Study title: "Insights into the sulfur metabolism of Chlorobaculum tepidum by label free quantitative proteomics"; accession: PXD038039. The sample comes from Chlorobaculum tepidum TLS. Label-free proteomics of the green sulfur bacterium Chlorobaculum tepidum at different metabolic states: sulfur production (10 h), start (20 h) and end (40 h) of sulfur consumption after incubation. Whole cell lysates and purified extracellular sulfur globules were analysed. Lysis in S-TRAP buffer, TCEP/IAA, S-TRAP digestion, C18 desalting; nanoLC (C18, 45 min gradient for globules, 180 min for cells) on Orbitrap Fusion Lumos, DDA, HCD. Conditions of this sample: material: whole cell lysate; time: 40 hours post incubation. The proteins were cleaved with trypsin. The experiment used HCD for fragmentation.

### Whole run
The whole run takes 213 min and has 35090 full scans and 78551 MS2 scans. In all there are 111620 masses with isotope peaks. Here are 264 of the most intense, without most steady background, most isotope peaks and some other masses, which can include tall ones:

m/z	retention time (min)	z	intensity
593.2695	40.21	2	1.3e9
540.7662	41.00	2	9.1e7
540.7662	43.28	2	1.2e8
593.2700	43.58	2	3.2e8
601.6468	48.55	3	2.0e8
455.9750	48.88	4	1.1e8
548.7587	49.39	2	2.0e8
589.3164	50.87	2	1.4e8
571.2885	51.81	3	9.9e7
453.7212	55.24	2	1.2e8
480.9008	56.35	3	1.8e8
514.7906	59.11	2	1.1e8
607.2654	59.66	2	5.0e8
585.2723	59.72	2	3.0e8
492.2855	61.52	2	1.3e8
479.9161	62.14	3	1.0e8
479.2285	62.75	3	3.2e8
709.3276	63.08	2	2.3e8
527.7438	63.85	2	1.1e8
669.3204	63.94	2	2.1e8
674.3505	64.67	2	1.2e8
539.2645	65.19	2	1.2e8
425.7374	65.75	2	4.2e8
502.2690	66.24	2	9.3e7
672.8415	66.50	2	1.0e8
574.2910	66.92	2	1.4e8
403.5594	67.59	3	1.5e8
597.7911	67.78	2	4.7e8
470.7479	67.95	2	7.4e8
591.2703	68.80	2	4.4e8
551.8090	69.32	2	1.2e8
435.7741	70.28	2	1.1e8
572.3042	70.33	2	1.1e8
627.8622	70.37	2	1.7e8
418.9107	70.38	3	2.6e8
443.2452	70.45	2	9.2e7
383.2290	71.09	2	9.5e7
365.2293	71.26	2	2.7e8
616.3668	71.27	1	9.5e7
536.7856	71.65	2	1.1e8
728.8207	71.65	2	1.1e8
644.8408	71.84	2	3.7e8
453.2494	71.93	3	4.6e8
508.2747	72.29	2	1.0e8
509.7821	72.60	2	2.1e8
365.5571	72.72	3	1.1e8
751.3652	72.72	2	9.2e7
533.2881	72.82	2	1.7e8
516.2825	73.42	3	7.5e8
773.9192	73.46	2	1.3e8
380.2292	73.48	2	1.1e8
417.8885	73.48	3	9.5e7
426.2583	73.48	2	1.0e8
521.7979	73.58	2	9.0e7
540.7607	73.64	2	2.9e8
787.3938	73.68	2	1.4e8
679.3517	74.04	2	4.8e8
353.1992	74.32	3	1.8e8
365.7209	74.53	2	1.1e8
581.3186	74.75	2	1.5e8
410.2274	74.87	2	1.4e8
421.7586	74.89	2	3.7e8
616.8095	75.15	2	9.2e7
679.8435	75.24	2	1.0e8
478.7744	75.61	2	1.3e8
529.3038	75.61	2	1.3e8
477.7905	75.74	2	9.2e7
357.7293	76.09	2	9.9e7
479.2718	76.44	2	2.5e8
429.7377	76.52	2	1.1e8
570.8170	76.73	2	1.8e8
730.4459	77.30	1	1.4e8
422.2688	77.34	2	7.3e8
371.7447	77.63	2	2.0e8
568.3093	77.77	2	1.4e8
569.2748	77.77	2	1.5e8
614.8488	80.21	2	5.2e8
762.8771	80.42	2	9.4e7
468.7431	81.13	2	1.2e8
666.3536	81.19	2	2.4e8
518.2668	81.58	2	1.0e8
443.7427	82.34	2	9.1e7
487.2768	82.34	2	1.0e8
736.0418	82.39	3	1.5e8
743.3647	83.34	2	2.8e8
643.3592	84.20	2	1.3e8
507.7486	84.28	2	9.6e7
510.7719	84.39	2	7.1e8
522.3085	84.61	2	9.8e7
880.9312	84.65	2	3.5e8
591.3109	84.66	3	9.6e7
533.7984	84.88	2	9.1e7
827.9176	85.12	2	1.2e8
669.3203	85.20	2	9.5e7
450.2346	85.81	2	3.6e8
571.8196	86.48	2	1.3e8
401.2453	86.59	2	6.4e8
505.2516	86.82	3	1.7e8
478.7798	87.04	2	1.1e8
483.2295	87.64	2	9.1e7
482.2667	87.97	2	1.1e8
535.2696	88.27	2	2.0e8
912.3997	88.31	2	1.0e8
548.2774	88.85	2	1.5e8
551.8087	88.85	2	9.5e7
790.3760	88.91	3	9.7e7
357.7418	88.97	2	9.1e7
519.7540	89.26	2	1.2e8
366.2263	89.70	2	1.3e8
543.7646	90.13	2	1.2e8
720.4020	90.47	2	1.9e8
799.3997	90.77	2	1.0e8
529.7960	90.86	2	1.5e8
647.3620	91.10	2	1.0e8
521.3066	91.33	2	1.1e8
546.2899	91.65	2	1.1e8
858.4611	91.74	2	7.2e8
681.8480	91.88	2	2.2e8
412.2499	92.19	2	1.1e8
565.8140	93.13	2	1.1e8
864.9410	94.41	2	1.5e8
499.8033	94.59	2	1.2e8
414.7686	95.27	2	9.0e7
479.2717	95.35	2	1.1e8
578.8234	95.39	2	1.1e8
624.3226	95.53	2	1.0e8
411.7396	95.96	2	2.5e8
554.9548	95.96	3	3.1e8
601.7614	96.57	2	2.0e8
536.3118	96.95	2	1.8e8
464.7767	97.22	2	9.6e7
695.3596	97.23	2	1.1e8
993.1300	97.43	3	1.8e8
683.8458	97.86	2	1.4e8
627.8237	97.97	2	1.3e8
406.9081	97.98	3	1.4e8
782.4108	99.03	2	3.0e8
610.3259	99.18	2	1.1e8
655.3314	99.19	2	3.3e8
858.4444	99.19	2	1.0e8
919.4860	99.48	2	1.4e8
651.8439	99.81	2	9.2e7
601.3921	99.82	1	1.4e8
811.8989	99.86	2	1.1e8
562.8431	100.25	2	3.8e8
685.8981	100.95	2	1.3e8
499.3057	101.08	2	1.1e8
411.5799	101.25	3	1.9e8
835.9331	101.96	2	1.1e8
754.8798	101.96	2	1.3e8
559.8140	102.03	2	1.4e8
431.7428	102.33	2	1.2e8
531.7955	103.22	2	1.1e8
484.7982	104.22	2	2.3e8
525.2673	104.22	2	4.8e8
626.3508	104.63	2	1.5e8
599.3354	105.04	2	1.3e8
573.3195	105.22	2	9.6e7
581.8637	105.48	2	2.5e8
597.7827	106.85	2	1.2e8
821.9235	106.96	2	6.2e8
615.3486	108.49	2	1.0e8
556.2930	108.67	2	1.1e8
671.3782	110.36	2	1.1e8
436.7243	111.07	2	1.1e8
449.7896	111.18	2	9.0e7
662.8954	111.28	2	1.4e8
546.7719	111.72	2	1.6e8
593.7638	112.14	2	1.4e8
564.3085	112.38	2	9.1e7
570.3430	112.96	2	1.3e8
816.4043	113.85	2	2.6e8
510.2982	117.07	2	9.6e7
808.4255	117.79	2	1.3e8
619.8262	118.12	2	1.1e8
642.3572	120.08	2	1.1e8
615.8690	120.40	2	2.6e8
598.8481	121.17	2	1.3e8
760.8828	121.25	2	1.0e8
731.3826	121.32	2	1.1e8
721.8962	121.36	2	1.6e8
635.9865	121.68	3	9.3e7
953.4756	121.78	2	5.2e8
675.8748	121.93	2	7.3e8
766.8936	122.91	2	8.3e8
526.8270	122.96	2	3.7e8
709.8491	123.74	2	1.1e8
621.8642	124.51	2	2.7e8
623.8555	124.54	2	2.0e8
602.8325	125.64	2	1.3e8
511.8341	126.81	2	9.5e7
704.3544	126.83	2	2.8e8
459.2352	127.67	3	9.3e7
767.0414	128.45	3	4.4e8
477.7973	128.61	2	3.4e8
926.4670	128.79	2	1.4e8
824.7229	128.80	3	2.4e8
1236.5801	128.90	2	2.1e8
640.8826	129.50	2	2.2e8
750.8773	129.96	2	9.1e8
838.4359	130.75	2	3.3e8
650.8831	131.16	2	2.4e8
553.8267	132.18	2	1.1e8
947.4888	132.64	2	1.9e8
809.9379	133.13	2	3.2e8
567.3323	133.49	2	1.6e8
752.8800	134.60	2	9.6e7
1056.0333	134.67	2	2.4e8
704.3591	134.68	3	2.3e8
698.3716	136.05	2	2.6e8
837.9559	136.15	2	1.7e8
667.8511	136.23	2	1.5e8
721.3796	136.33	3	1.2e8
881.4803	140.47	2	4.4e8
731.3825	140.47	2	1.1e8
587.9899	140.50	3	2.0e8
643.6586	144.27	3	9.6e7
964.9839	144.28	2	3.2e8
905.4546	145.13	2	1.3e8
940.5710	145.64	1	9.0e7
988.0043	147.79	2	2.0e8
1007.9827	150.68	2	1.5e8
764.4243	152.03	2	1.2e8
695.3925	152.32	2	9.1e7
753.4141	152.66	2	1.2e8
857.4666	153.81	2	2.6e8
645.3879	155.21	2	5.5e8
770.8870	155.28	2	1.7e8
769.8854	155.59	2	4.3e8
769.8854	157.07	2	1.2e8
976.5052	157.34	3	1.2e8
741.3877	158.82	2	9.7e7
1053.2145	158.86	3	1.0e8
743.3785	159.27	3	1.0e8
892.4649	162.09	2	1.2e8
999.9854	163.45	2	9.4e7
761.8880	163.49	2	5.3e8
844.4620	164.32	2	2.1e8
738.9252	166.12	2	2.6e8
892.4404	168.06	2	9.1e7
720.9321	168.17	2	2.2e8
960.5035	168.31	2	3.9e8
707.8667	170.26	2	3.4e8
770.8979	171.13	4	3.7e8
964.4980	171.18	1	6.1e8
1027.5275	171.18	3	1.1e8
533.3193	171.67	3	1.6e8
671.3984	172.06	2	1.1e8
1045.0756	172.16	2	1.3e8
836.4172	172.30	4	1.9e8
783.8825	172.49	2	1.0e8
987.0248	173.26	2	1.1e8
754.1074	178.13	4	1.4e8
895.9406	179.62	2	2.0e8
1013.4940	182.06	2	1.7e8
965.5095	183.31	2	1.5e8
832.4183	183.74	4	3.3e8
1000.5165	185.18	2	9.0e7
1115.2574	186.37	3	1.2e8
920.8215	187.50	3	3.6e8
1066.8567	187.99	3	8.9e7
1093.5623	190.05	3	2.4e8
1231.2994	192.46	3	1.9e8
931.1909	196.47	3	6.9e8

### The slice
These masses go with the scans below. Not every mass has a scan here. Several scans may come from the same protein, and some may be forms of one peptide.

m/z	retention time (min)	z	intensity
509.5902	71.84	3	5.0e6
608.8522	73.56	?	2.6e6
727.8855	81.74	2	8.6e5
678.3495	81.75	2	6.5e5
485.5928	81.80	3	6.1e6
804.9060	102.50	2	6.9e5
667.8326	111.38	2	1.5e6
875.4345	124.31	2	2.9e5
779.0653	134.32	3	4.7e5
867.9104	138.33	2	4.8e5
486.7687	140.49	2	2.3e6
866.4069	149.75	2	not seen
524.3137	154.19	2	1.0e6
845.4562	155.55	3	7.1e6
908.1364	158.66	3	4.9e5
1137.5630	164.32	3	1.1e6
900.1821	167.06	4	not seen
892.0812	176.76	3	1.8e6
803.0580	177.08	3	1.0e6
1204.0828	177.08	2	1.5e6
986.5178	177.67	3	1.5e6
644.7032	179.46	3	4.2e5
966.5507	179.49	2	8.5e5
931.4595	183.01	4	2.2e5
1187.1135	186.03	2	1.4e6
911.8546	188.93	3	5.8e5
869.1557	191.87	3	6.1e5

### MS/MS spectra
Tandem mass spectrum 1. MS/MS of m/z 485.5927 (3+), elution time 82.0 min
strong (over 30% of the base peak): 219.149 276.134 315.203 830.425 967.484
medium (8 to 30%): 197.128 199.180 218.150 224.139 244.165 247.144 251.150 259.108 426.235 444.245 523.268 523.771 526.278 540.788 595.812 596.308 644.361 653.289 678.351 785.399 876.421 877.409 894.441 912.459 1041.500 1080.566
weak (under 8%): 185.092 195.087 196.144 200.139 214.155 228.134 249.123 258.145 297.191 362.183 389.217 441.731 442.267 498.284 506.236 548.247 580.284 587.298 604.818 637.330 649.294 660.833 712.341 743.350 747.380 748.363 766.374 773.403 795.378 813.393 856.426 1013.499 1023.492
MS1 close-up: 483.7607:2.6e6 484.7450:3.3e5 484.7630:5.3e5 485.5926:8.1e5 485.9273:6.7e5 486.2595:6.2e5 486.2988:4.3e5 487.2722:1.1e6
Proposed peptides:
- VFQLHGETVEPAK 0.99
Marked peaks:
  315.203 y3
  830.425 y8
  219.149 a2
  967.484 y9
  276.134 internal-FQ
  678.351 y12²⁺
  596.308 y11-NH3²⁺
  595.812 y11-H2O²⁺
  1080.566 y10
  426.235 y4-H2O
  218.150 y2
  912.459 b8
  894.441 b8-H2O
  540.788 y10²⁺
  251.150 internal-LH
  444.245 y4
  247.144 b2
  526.278 internal-FQLH
  644.361 y6
  297.191 y3-H2O
  604.818 y11²⁺
  773.403 y7
  200.139 y2-H2O
  195.087 internal-HG
  389.217 internal-FQL
  813.393 y8-NH3

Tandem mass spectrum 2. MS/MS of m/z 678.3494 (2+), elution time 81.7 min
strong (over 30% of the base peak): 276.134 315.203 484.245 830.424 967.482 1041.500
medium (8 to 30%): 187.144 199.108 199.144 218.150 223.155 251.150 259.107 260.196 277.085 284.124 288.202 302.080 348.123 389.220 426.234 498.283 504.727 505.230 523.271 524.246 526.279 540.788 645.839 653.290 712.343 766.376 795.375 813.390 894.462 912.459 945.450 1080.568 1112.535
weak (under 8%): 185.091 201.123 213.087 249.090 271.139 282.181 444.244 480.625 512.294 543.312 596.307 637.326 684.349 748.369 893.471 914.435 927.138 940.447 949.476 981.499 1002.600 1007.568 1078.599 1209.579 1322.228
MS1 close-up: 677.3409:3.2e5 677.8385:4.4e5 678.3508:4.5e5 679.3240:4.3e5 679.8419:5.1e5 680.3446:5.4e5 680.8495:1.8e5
Against scan 1, the neutral mass is about 99.07 Da lighter. Shared peaks include scan 1's y2, y3, y4, y8, y9, y10 and y10²⁺. Moved by the same mass: scan 1's b8 to 813.390 (b7 here).
Proposed peptides:
- FQLHGETVEPAK 0.99
Marked peaks:
  315.203 y3
  276.134 b2
  830.424 y8
  1041.500 b9
  484.245 y9²⁺
  967.482 y9
  1080.568 y10
  218.150 y2
  526.279 b4
  813.390 b7
  259.107 b2-NH3
  498.283 a4
  251.150 internal-LH
  712.343 b6
  223.155 internal-LH-CO
  426.234 y4-H2O
  540.788 y10²⁺
  912.459 b8
  389.220 b3
  795.375 b7-H2O
  1209.579 b11
  596.307 y11-NH3²⁺
  444.244 y4
  543.312 y5
  949.476 y9-H2O
  201.123 y2-NH3
  684.349 a6

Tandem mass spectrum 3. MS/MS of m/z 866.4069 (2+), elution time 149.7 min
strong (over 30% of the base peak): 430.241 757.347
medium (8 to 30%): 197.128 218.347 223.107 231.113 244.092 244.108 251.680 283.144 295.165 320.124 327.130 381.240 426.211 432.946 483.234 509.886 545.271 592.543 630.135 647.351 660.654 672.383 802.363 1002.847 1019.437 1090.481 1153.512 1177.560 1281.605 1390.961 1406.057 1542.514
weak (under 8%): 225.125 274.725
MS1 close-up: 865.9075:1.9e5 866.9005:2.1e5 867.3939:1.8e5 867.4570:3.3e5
Proposed peptides:
- GWN[Deamidated]GLLAFDPDDPASR 0.65
- GWNGLLAFDPDDPASR at M+1 0.25
Marked peaks (best match):
  430.241 y4
  757.347 y7
  545.271 y5
  244.108 b2
  1090.481 y10
  1019.437 y9

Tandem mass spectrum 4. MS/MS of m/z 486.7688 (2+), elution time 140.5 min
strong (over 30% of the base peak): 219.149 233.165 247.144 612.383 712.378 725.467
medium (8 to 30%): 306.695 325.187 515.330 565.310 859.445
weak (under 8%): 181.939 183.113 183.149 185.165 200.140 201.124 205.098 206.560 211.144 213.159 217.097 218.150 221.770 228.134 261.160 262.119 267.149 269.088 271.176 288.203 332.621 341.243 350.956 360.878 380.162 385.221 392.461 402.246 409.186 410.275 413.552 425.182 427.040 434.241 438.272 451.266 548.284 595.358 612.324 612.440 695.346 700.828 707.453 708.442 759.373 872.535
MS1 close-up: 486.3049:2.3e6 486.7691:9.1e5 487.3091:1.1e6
Proposed peptides:
- LFFNYLR 0.99
Marked peaks:
  712.378 y5
  233.165 a2
  859.445 y6
  565.310 y4
  261.160 b2
  288.203 y2
  451.266 y3
  548.284 y4-NH3
  434.241 y3-NH3
  271.176 y2-NH3
  695.346 y5-NH3
  409.186 internal-FFN
  425.182 internal-FNY
Probably mixed in: VFLPLNIR/2 at m/z 486.31, with b2 247.144, y3 402.246, y4 515.330, y5 612.383, y6 725.467, y7 872.535

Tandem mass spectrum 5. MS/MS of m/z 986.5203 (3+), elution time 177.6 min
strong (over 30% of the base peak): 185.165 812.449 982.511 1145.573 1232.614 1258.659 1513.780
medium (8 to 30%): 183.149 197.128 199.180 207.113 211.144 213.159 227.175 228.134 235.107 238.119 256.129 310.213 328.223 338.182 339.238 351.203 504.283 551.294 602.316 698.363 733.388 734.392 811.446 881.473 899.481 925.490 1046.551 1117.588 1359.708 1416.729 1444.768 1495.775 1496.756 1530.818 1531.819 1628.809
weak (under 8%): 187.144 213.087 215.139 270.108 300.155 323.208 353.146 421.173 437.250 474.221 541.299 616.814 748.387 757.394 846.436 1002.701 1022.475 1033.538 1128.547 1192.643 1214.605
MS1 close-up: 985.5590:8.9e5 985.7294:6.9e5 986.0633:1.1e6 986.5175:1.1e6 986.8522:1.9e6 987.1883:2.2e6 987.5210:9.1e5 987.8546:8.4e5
Proposed peptides:
- LVPLKSDSALSFADPGTLYGNLFNVYR 0.99
Marked peaks:
  1145.573 y9
  1513.780 y13
  982.511 y8
  185.165 a2
  1258.659 y10
  238.119 internal-PGT-H2O
  698.363 y5
  310.213 b3
  256.129 internal-PGT
  213.159 b2
  211.144 internal-PL
  811.446 y6
  551.294 y4
  1416.729 y12
  338.182 y2
  183.149 internal-PL-CO
  1359.708 y11
  339.238 internal-PLK
  925.490 y7
  1628.809 y14
  207.113 internal-SF-CO
  1496.756 y13-NH3
  197.128 internal-VP
  1444.768 b14
  228.134 internal-NL
  235.107 internal-SF
  1495.775 y13-H2O
  421.173 internal-SFAD
  187.144 internal-TL-CO
  748.387 y13-H2O²⁺
  215.139 internal-TL
  1128.547 y9-NH3
  270.108 internal-DPG
  541.299 internal-PLKSD
  213.087 internal-DP
  757.394 y13²⁺
  437.250 y3

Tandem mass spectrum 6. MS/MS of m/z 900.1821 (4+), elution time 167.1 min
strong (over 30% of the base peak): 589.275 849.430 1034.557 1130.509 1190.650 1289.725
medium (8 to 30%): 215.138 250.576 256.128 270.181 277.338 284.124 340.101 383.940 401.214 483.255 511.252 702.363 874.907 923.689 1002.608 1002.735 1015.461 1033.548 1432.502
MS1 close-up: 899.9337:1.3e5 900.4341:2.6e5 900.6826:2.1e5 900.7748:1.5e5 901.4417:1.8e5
Proposed peptides:
- EIGFREPDGEPFM[Oxidation]VELTGDGKQDALFLGMPER at M+1 0.60
Marked peaks:
  1130.509 b10
  1034.557 y9 isotope
  589.275 y5
  849.430 y7
  1033.548 y9
  401.214 y3
  702.363 y6
  215.138 a2
  284.124 internal-GEP

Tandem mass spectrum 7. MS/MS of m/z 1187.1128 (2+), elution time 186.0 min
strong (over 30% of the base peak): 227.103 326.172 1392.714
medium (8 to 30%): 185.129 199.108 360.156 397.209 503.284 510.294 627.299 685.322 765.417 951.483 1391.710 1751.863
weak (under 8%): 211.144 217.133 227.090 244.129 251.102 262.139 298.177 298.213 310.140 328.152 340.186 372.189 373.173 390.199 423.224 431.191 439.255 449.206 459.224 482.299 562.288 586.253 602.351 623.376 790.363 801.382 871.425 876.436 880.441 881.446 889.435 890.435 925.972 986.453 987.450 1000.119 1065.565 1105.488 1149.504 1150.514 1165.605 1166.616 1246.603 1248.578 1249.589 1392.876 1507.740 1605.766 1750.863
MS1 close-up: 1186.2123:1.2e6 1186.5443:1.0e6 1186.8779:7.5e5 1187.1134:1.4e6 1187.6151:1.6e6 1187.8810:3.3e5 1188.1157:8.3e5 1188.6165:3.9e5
Proposed peptides:
- ALIPEVPFDPETLADYVIQDK 0.99
Marked peaks:
  326.172 internal-PEV
  360.156 internal-PFD
  1391.710 y12
  185.129 b2
  765.417 y6
  627.299 internal-PETLAD
  685.322 internal-PEVPFD
  951.483 y8
  503.284 y4
  372.189 y3-H2O
  1750.863 y15
  1166.616 y10 isotope
  390.199 y3
  373.173 y3-NH3
  602.351 y5
  298.213 b3
  880.441 y7
  262.139 y2
  586.253 internal-PFDPE
  623.376 b6
  1165.605 y10
  310.140 internal-PET-H2O
  423.224 internal-PEVP
  459.224 internal-VPFD
  340.186 internal-IPE
  244.129 y2-H2O
  328.152 internal-PET
  439.255 internal-IPEV
  449.206 internal-ADYV

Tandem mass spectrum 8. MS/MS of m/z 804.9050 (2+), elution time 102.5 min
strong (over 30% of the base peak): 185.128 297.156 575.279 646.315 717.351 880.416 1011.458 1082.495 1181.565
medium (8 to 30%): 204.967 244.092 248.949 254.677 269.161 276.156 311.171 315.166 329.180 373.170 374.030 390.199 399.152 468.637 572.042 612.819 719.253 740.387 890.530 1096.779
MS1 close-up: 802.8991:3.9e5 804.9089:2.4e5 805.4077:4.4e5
Proposed peptides:
- LAGSVVAMYAAGGANEK 0.99
Marked peaks:
  1082.495 y11
  1181.565 y12
  646.315 y7
  1011.458 y10
  880.416 y9
  575.279 y6
  717.351 y8
  185.128 b2
  390.199 y3
  311.171 b4-H2O
  315.166 internal-AGSV
  373.170 y3-NH3
  329.180 b4
  244.092 internal-NE
  276.156 y2

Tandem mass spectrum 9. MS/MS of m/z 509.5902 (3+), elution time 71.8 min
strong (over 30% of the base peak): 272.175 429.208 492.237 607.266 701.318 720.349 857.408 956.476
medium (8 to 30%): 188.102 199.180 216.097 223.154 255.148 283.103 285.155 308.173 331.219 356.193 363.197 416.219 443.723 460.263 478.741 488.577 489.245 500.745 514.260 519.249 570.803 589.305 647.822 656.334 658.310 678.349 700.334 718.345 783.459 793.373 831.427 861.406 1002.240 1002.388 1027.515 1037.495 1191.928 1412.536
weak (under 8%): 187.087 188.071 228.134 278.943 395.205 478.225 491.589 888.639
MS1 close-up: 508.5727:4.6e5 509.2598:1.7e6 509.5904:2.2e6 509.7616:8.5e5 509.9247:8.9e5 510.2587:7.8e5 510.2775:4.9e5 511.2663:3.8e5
Proposed peptides:
- NTGNLAVHIDETSR 0.99
Marked peaks:
  857.408 y7
  720.349 y6
  429.208 y7²⁺
  607.266 y5
  492.237 y4
  956.476 y8
  188.102 a2
  216.097 b2
  656.334 y12²⁺
  478.741 y8²⁺
  570.803 y10²⁺
  1027.515 y9
  285.155 internal-GNL
  514.260 y9²⁺
  356.193 internal-GNLA
  363.197 y3
  647.822 y12-NH3²⁺
  308.173 internal-AVH
  228.134 internal-NL
  395.205 b8-H2O²⁺

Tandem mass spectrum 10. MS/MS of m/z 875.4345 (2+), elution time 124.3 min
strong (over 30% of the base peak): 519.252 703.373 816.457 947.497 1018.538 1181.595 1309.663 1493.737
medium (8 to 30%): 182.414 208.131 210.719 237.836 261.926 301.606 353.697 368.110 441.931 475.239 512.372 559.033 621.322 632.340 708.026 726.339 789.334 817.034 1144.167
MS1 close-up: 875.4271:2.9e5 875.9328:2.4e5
Proposed peptides:
- AANPSQYAMIAISEGAR 0.99
Marked peaks:
  1018.538 y10
  1181.595 y11
  816.457 y8
  703.373 y7
  947.497 y9
  1493.737 y14
  519.252 y5
  1309.663 y12
  632.340 y6

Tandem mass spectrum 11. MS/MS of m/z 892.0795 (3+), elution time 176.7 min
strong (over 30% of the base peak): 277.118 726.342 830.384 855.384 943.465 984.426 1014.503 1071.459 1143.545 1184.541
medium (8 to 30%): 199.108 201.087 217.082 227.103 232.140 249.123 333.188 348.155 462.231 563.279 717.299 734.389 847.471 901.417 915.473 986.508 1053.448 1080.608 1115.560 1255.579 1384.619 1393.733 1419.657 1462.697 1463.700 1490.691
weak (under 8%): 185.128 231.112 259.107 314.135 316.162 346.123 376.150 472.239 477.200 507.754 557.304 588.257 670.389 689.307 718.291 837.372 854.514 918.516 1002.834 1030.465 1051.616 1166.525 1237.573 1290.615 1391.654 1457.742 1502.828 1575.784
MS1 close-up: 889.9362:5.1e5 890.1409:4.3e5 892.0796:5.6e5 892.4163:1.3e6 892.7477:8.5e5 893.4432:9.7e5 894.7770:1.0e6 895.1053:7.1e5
Proposed peptides:
- AMNRDELLAEFEAISEEYTETGR 0.99
Marked peaks:
  1071.459 y9
  1143.545 b10
  1014.503 b9
  943.465 b8
  726.342 y6
  1184.541 y10
  830.384 b7
  984.426 y8
  855.384 y7
  277.118 internal-EF
  333.188 y3
  1255.579 y11
  1419.657 b12
  1490.691 b13
  563.279 y5
  201.087 internal-AE
  915.473 a8
  249.123 internal-EF-CO
  717.299 b6
  1053.448 y9-H2O
  348.155 internal-AEF
  986.508 a9
  462.231 y4
  1463.700 a13 isotope
  1462.697 a13
  901.417 b16-H2O²⁺
  1384.619 y12
  232.140 y2
  217.082 internal-SE
  185.128 internal-LA
  1237.573 y11-H2O
  316.162 y3-NH3
  477.200 internal-AEFE
  588.257 b5
  837.372 y7-H2O
  259.107 internal-EF-H2O
  689.307 a6
  1290.615 b11
  507.754 b9²⁺
  1166.525 y10-H2O
  346.123 internal-SEE
  472.239 b8²⁺
  1391.654 a12

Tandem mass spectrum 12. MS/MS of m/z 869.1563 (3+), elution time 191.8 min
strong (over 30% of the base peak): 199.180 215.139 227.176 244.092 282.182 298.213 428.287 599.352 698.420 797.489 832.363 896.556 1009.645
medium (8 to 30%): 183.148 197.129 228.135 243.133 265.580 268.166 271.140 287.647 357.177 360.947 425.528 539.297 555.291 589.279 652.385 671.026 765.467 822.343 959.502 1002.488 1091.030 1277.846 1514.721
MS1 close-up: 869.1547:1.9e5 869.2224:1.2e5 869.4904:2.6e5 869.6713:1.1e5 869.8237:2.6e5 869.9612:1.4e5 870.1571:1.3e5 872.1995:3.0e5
Proposed peptides:
- LLAPAWISPFAWNEIVVVGNPALK 0.90
Marked peaks:
  428.287 y4
  797.489 y8
  599.352 y6
  896.556 y9
  698.420 y7
  227.176 b2
  199.180 a2
  1009.645 y10
  215.139 internal-EI-CO
  282.182 internal-LAP
  298.213 b3
  244.092 internal-NE
  765.467 b7
  652.385 b6
  243.133 internal-EI
  357.177 internal-NEI
  555.291 internal-PAWIS
  271.140 internal-VGN

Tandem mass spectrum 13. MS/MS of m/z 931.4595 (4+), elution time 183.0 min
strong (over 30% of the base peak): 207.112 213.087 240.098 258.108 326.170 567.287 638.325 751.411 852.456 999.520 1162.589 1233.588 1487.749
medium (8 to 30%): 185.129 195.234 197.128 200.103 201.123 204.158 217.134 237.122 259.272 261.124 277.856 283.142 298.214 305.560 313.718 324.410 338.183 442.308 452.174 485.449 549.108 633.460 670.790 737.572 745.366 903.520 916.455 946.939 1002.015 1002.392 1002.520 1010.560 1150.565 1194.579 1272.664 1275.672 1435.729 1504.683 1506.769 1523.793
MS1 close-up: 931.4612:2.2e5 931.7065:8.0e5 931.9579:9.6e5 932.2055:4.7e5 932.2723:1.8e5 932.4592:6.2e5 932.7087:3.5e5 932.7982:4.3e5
Proposed peptides:
- AYPYIHYLETLAAQSGAEQEPDLYFTLAQTYR 0.90
Marked peaks:
  852.456 y7
  999.520 y8
  638.325 y5
  1487.749 y12
  1162.589 y9
  567.287 y4
  751.411 y6
  213.087 internal-PD
  207.112 a2
  326.170 internal-PDL
  240.098 internal-EQ-H2O
  1233.588 b10-H2O
  258.108 internal-EQ
  338.183 y2
  1435.729 b12
  1506.769 b13
  200.103 internal-AQ
  1275.672 y10
  745.366 b6
  261.124 internal-YP
  916.455 b17-H2O²⁺
  1150.565 b9
  185.129 internal-LA

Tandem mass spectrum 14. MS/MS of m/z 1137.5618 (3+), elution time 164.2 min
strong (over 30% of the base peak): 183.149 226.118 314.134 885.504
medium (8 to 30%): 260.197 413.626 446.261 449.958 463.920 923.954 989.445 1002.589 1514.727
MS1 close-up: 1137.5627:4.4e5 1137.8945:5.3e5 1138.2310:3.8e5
Proposed peptides:
- SEPIPDPSGYAAMVVLGGPQSANDATPQITGELK 0.60
Marked peaks:
  885.504 y8
  226.118 internal-PQ
  314.134 b3
  260.197 y2
  446.261 y4
  1514.727 b15

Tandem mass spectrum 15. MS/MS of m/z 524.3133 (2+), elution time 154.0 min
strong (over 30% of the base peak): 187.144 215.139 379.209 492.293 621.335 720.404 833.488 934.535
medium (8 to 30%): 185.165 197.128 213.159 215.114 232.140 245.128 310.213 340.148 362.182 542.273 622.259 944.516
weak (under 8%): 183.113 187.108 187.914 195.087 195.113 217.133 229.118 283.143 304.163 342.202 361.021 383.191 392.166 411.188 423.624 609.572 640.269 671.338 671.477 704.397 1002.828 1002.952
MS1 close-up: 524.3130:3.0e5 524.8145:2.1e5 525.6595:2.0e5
Proposed peptides:
- ITIVELFGR 0.99
Marked peaks:
  720.404 y6
  833.488 y7
  621.335 y5
  934.535 y8
  379.209 y3
  187.144 a2
  215.139 b2
  492.293 y4
  310.213 b3-H2O
  197.128 b2-H2O
  232.140 y2
  185.165 internal-IV-CO
  362.182 y3-NH3
  215.114 y2-NH3
  213.159 internal-IV
  229.118 internal-VE
  342.202 internal-IVE

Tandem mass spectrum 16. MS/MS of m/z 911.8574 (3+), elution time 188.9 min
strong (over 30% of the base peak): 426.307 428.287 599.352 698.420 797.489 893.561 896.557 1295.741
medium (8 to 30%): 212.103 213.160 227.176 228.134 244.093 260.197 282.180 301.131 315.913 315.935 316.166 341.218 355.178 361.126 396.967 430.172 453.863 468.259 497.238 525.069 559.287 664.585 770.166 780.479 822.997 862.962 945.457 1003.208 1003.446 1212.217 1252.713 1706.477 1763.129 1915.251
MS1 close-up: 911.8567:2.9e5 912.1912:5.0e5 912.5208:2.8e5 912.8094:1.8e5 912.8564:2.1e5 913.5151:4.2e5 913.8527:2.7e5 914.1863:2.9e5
Relative to scan 12, this peptide measures about 128.10 Da heavier. Shared peaks include that scan's y4, y6, y7, y8 and y9. Moved by the same mass: that scan's b3 to 426.307 (b4 here), b6 to 780.479 (b7 here), b7 to 893.561 (b8 here).
Proposed peptides:
- KLLAPAWISPFAWNEIVVVGNPALK 0.99
Marked peaks:
  428.287 y4
  599.352 y6
  698.420 y7
  797.489 y8
  896.557 y9
  426.307 b4
  893.561 b8
  1295.741 b12
  862.962 b15²⁺
  260.197 y2
  244.093 internal-NE
  468.259 internal-PAWI
  780.479 b7
  212.103 internal-NP
  430.172 internal-WNE
  355.178 internal-PAW
  316.166 internal-PFA
  227.176 internal-LL
  301.131 internal-WN
  213.160 internal-IV
  282.180 internal-LAP

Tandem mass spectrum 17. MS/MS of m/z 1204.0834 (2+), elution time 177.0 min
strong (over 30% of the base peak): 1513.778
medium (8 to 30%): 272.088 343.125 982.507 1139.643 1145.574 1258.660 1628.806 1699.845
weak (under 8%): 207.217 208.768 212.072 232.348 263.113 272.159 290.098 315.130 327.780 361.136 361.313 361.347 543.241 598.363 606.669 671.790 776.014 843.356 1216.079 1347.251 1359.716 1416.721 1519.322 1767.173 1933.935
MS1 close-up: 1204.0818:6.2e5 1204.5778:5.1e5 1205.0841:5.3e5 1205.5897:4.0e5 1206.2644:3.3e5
Relative to scan 5, the neutral mass is about 550.39 Da lighter. The peaks in common include scan 5's y8, y9, y10, y11, y12, y13 and y14.
Proposed peptides:
- SDSALSFADPGTLYGNLFNVYR 0.99
Marked peaks:
  1513.778 y13
  343.125 b4-H2O
  1145.574 y9
  982.507 y8
  1258.660 y10
  1699.845 y15
  272.088 b3-H2O
  1628.806 y14
  1416.721 y12
  361.136 b4
  1359.716 y11
  1933.935 y17
  290.098 b3
  543.241 b6-H2O
  272.159 internal-SAL

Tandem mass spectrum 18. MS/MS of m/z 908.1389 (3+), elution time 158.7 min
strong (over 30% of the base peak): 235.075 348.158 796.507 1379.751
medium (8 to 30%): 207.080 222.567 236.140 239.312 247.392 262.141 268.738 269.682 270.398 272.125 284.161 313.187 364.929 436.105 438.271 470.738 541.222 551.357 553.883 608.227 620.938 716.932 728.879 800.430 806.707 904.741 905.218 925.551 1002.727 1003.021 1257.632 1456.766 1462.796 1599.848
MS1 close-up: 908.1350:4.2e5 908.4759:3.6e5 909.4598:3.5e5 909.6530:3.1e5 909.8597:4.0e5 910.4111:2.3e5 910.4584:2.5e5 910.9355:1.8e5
Proposed peptides: no confident match

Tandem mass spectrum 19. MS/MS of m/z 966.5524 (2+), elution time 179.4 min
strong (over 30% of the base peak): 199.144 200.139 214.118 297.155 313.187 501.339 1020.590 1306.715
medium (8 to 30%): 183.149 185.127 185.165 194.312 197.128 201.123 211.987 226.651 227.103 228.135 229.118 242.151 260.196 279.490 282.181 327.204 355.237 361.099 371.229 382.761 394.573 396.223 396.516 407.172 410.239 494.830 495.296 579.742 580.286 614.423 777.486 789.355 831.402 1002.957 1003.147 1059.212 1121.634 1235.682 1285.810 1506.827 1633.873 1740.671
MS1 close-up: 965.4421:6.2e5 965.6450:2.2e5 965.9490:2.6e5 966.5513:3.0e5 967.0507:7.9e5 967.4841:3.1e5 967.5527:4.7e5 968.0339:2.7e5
Proposed peptides:
- VVNLSLANTGWYLLQLK 0.99
Marked peaks:
  313.187 b3
  501.339 y4
  1306.715 y11
  199.144 b2
  1020.590 y8
  1121.634 y9
  1506.827 y13
  260.196 y2
  1235.682 y10
  407.172 internal-GWY
  777.486 y6
  614.423 y5
  355.237 internal-LLQ
  495.296 b5-H2O
  327.204 internal-VNL
  371.229 y3-NH3

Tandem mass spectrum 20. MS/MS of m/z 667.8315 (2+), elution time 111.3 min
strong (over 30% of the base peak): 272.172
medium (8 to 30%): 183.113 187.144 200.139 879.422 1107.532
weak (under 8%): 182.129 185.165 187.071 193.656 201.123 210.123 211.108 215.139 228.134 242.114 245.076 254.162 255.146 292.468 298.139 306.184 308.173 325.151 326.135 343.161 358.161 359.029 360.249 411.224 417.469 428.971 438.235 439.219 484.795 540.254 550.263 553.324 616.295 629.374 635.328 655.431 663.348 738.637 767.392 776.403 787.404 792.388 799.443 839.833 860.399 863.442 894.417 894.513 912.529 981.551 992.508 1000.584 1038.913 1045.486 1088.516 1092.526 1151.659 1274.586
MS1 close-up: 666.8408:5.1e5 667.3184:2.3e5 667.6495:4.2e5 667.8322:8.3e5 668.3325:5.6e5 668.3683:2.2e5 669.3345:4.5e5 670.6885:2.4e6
Proposed peptides:
- QVDISELYDPR 0.99
Marked peaks:
  272.172 y2
  879.422 y7
  200.139 a2
  183.113 internal-IS-H2O
  1107.532 y9
  1045.486 b9-H2O
  325.151 b3-H2O
  201.123 internal-IS
  326.135 b3-NH3
  343.161 b3
  663.348 y5
  211.108 b2-NH3
  254.162 y2-H2O
  438.235 b4-H2O
  792.388 y6
  228.134 b2
  992.508 y8
  767.392 b7-H2O
  255.146 y2-NH3
  550.263 y4
  210.123 b2-H2O
  439.219 b4-NH3

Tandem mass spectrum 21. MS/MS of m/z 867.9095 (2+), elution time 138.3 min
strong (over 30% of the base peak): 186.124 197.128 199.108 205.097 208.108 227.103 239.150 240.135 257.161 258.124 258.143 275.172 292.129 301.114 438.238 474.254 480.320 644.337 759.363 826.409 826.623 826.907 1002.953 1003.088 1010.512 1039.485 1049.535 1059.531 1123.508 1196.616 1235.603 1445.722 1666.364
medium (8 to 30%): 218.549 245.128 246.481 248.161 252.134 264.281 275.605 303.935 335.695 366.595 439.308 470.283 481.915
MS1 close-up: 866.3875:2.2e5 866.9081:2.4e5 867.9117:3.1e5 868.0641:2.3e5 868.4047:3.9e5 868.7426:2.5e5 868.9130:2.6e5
Proposed peptides:
- WSPEPVYQYFYQK 0.90
Marked peaks:
  1235.603 y9
  258.143 y2-NH3
  1039.485 y7
  438.238 y3
  275.172 y2
  257.161 y2-H2O

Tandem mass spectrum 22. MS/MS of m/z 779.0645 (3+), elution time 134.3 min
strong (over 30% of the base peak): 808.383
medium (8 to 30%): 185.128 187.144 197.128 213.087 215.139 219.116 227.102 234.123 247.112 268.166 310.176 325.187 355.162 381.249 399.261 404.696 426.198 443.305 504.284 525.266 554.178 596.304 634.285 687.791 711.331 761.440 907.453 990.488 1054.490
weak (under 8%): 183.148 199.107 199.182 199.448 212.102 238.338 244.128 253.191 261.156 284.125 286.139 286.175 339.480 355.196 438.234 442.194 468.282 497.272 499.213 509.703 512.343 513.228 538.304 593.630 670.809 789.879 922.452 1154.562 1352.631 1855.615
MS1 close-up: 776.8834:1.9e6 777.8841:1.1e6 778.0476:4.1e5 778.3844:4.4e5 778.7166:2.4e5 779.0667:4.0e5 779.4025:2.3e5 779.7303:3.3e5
Proposed peptides:
- LAITLSASPEQAVM[Oxidation]VPDASGAYK 0.95
Marked peaks:
  808.383 y8
  355.162 internal-PEQ
  596.304 y6
  185.128 b2
  227.102 internal-PE
  990.488 y10-CH4SO
  399.261 b4
  907.453 y9
  1054.490 y10
  426.198 internal-PEQA
  215.139 internal-IT
  381.249 b4-H2O
  404.696 y8²⁺
  310.176 y2
  197.128 internal-VP
  711.331 y7
  268.166 internal-AIT-H2O
  219.116 internal-VM[Oxidation]-CO
  213.087 internal-PD
  187.144 internal-IT-CO
  525.266 y5
  247.112 internal-VM[Oxidation]
  499.213 internal-PDASGA
  199.107 internal-PE-CO
  789.879 y15²⁺
  438.234 y4
  512.343 b5
  284.125 internal-PDA
  286.175 internal-AIT
  442.194 internal-SPEQ

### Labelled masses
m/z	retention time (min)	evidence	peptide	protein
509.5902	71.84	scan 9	NTGNLAVHIDETSR	DUF2723 domain-containing protein (Q8KAY9)
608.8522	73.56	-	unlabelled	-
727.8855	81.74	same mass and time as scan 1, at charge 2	VFQLHGETVEPAK	Glutamine amidotransferase, class I (Q8KF20)
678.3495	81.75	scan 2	FQLHGETVEPAK	Glutamine amidotransferase, class I (Q8KF20)
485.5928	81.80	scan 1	VFQLHGETVEPAK	Glutamine amidotransferase, class I (Q8KF20)
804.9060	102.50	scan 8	LAGSVVAMYAAGGANEK	DUF2723 domain-containing protein (Q8KAY9)
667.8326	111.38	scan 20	QVDISELYDPR	pfk-2
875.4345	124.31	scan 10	AANPSQYAMIAISEGAR	pfk-2
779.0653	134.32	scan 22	LAITLSASPEQAVM[Oxidation]VPDASGAYK	DUF2723 domain-containing protein (Q8KAY9)
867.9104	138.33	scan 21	WSPEPVYQYFYQK	DUF2723 domain-containing protein (Q8KAY9)
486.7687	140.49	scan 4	LFFNYLR	modA-2
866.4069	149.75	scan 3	GWN[Deamidated]GLLAFDPDDPASR (uncertain)	pfk-2
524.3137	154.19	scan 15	ITIVELFGR	pfk-2
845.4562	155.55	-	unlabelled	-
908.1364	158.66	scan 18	unlabelled	-
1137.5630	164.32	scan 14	SEPIPDPSGYAAMVVLGGPQSANDATPQITGELK (uncertain)	Glutamine amidotransferase, class I (Q8KF20), if the peptide is right
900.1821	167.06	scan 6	EIGFREPDGEPFM[Oxidation]VELTGDGKQDALFLGMPER at M+1 (uncertain)	Glutamine amidotransferase, class I (Q8KF20), if the peptide is right
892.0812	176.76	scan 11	AMNRDELLAEFEAISEEYTETGR	Glutamine amidotransferase, class I (Q8KF20)
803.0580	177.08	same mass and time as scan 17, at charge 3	SDSALSFADPGTLYGNLFNVYR	DUF2723 domain-containing protein (Q8KAY9)
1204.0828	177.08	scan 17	SDSALSFADPGTLYGNLFNVYR	DUF2723 domain-containing protein (Q8KAY9)
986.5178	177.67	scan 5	LVPLKSDSALSFADPGTLYGNLFNVYR	DUF2723 domain-containing protein (Q8KAY9)
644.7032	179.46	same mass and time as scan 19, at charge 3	VVNLSLANTGWYLLQLK	DUF2723 domain-containing protein (Q8KAY9)
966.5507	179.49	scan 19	VVNLSLANTGWYLLQLK	DUF2723 domain-containing protein (Q8KAY9)
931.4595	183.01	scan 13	AYPYIHYLETLAAQSGAEQEPDLYFTLAQTYR	DUF2723 domain-containing protein (Q8KAY9)
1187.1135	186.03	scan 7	ALIPEVPFDPETLADYVIQDK	pfk-2
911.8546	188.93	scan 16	KLLAPAWISPFAWNEIVVVGNPALK	modA-2
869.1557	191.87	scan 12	LLAPAWISPFAWNEIVVVGNPALK	modA-2

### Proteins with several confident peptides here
- Scans 1, 2 and 11: 3 peptides of Glutamine amidotransferase, class I (CT0512, Q8KF20). These scans cover residues 142-154 and 202-224 of its 239 residues. Scans 6 and 14 may belong here too.
- Scans 3, 7, 10, 15 and 20: 5 peptides of Phosphofructokinase (pfk-2, Q8KFS2). These scans cover residues 39-54, 197-205, 223-260 and 363-373 of its 390 residues.
- Scans 4, 12 and 16: 3 peptides of Molybdenum ABC transporter, periplasmic molybdenum-binding protein (modA-2, Q8KC81). These scans cover residues 92-116 and 226-232 of its 248 residues.
- Scans 5, 8, 9, 13, 17, 19, 21 and 22: 8 peptides of DUF2723 domain-containing protein (CT2009, Q8KAY9). These scans cover residues 338-350, 559-575, 700-726, 729-742, 755-777 and 807-855 of its 886 residues.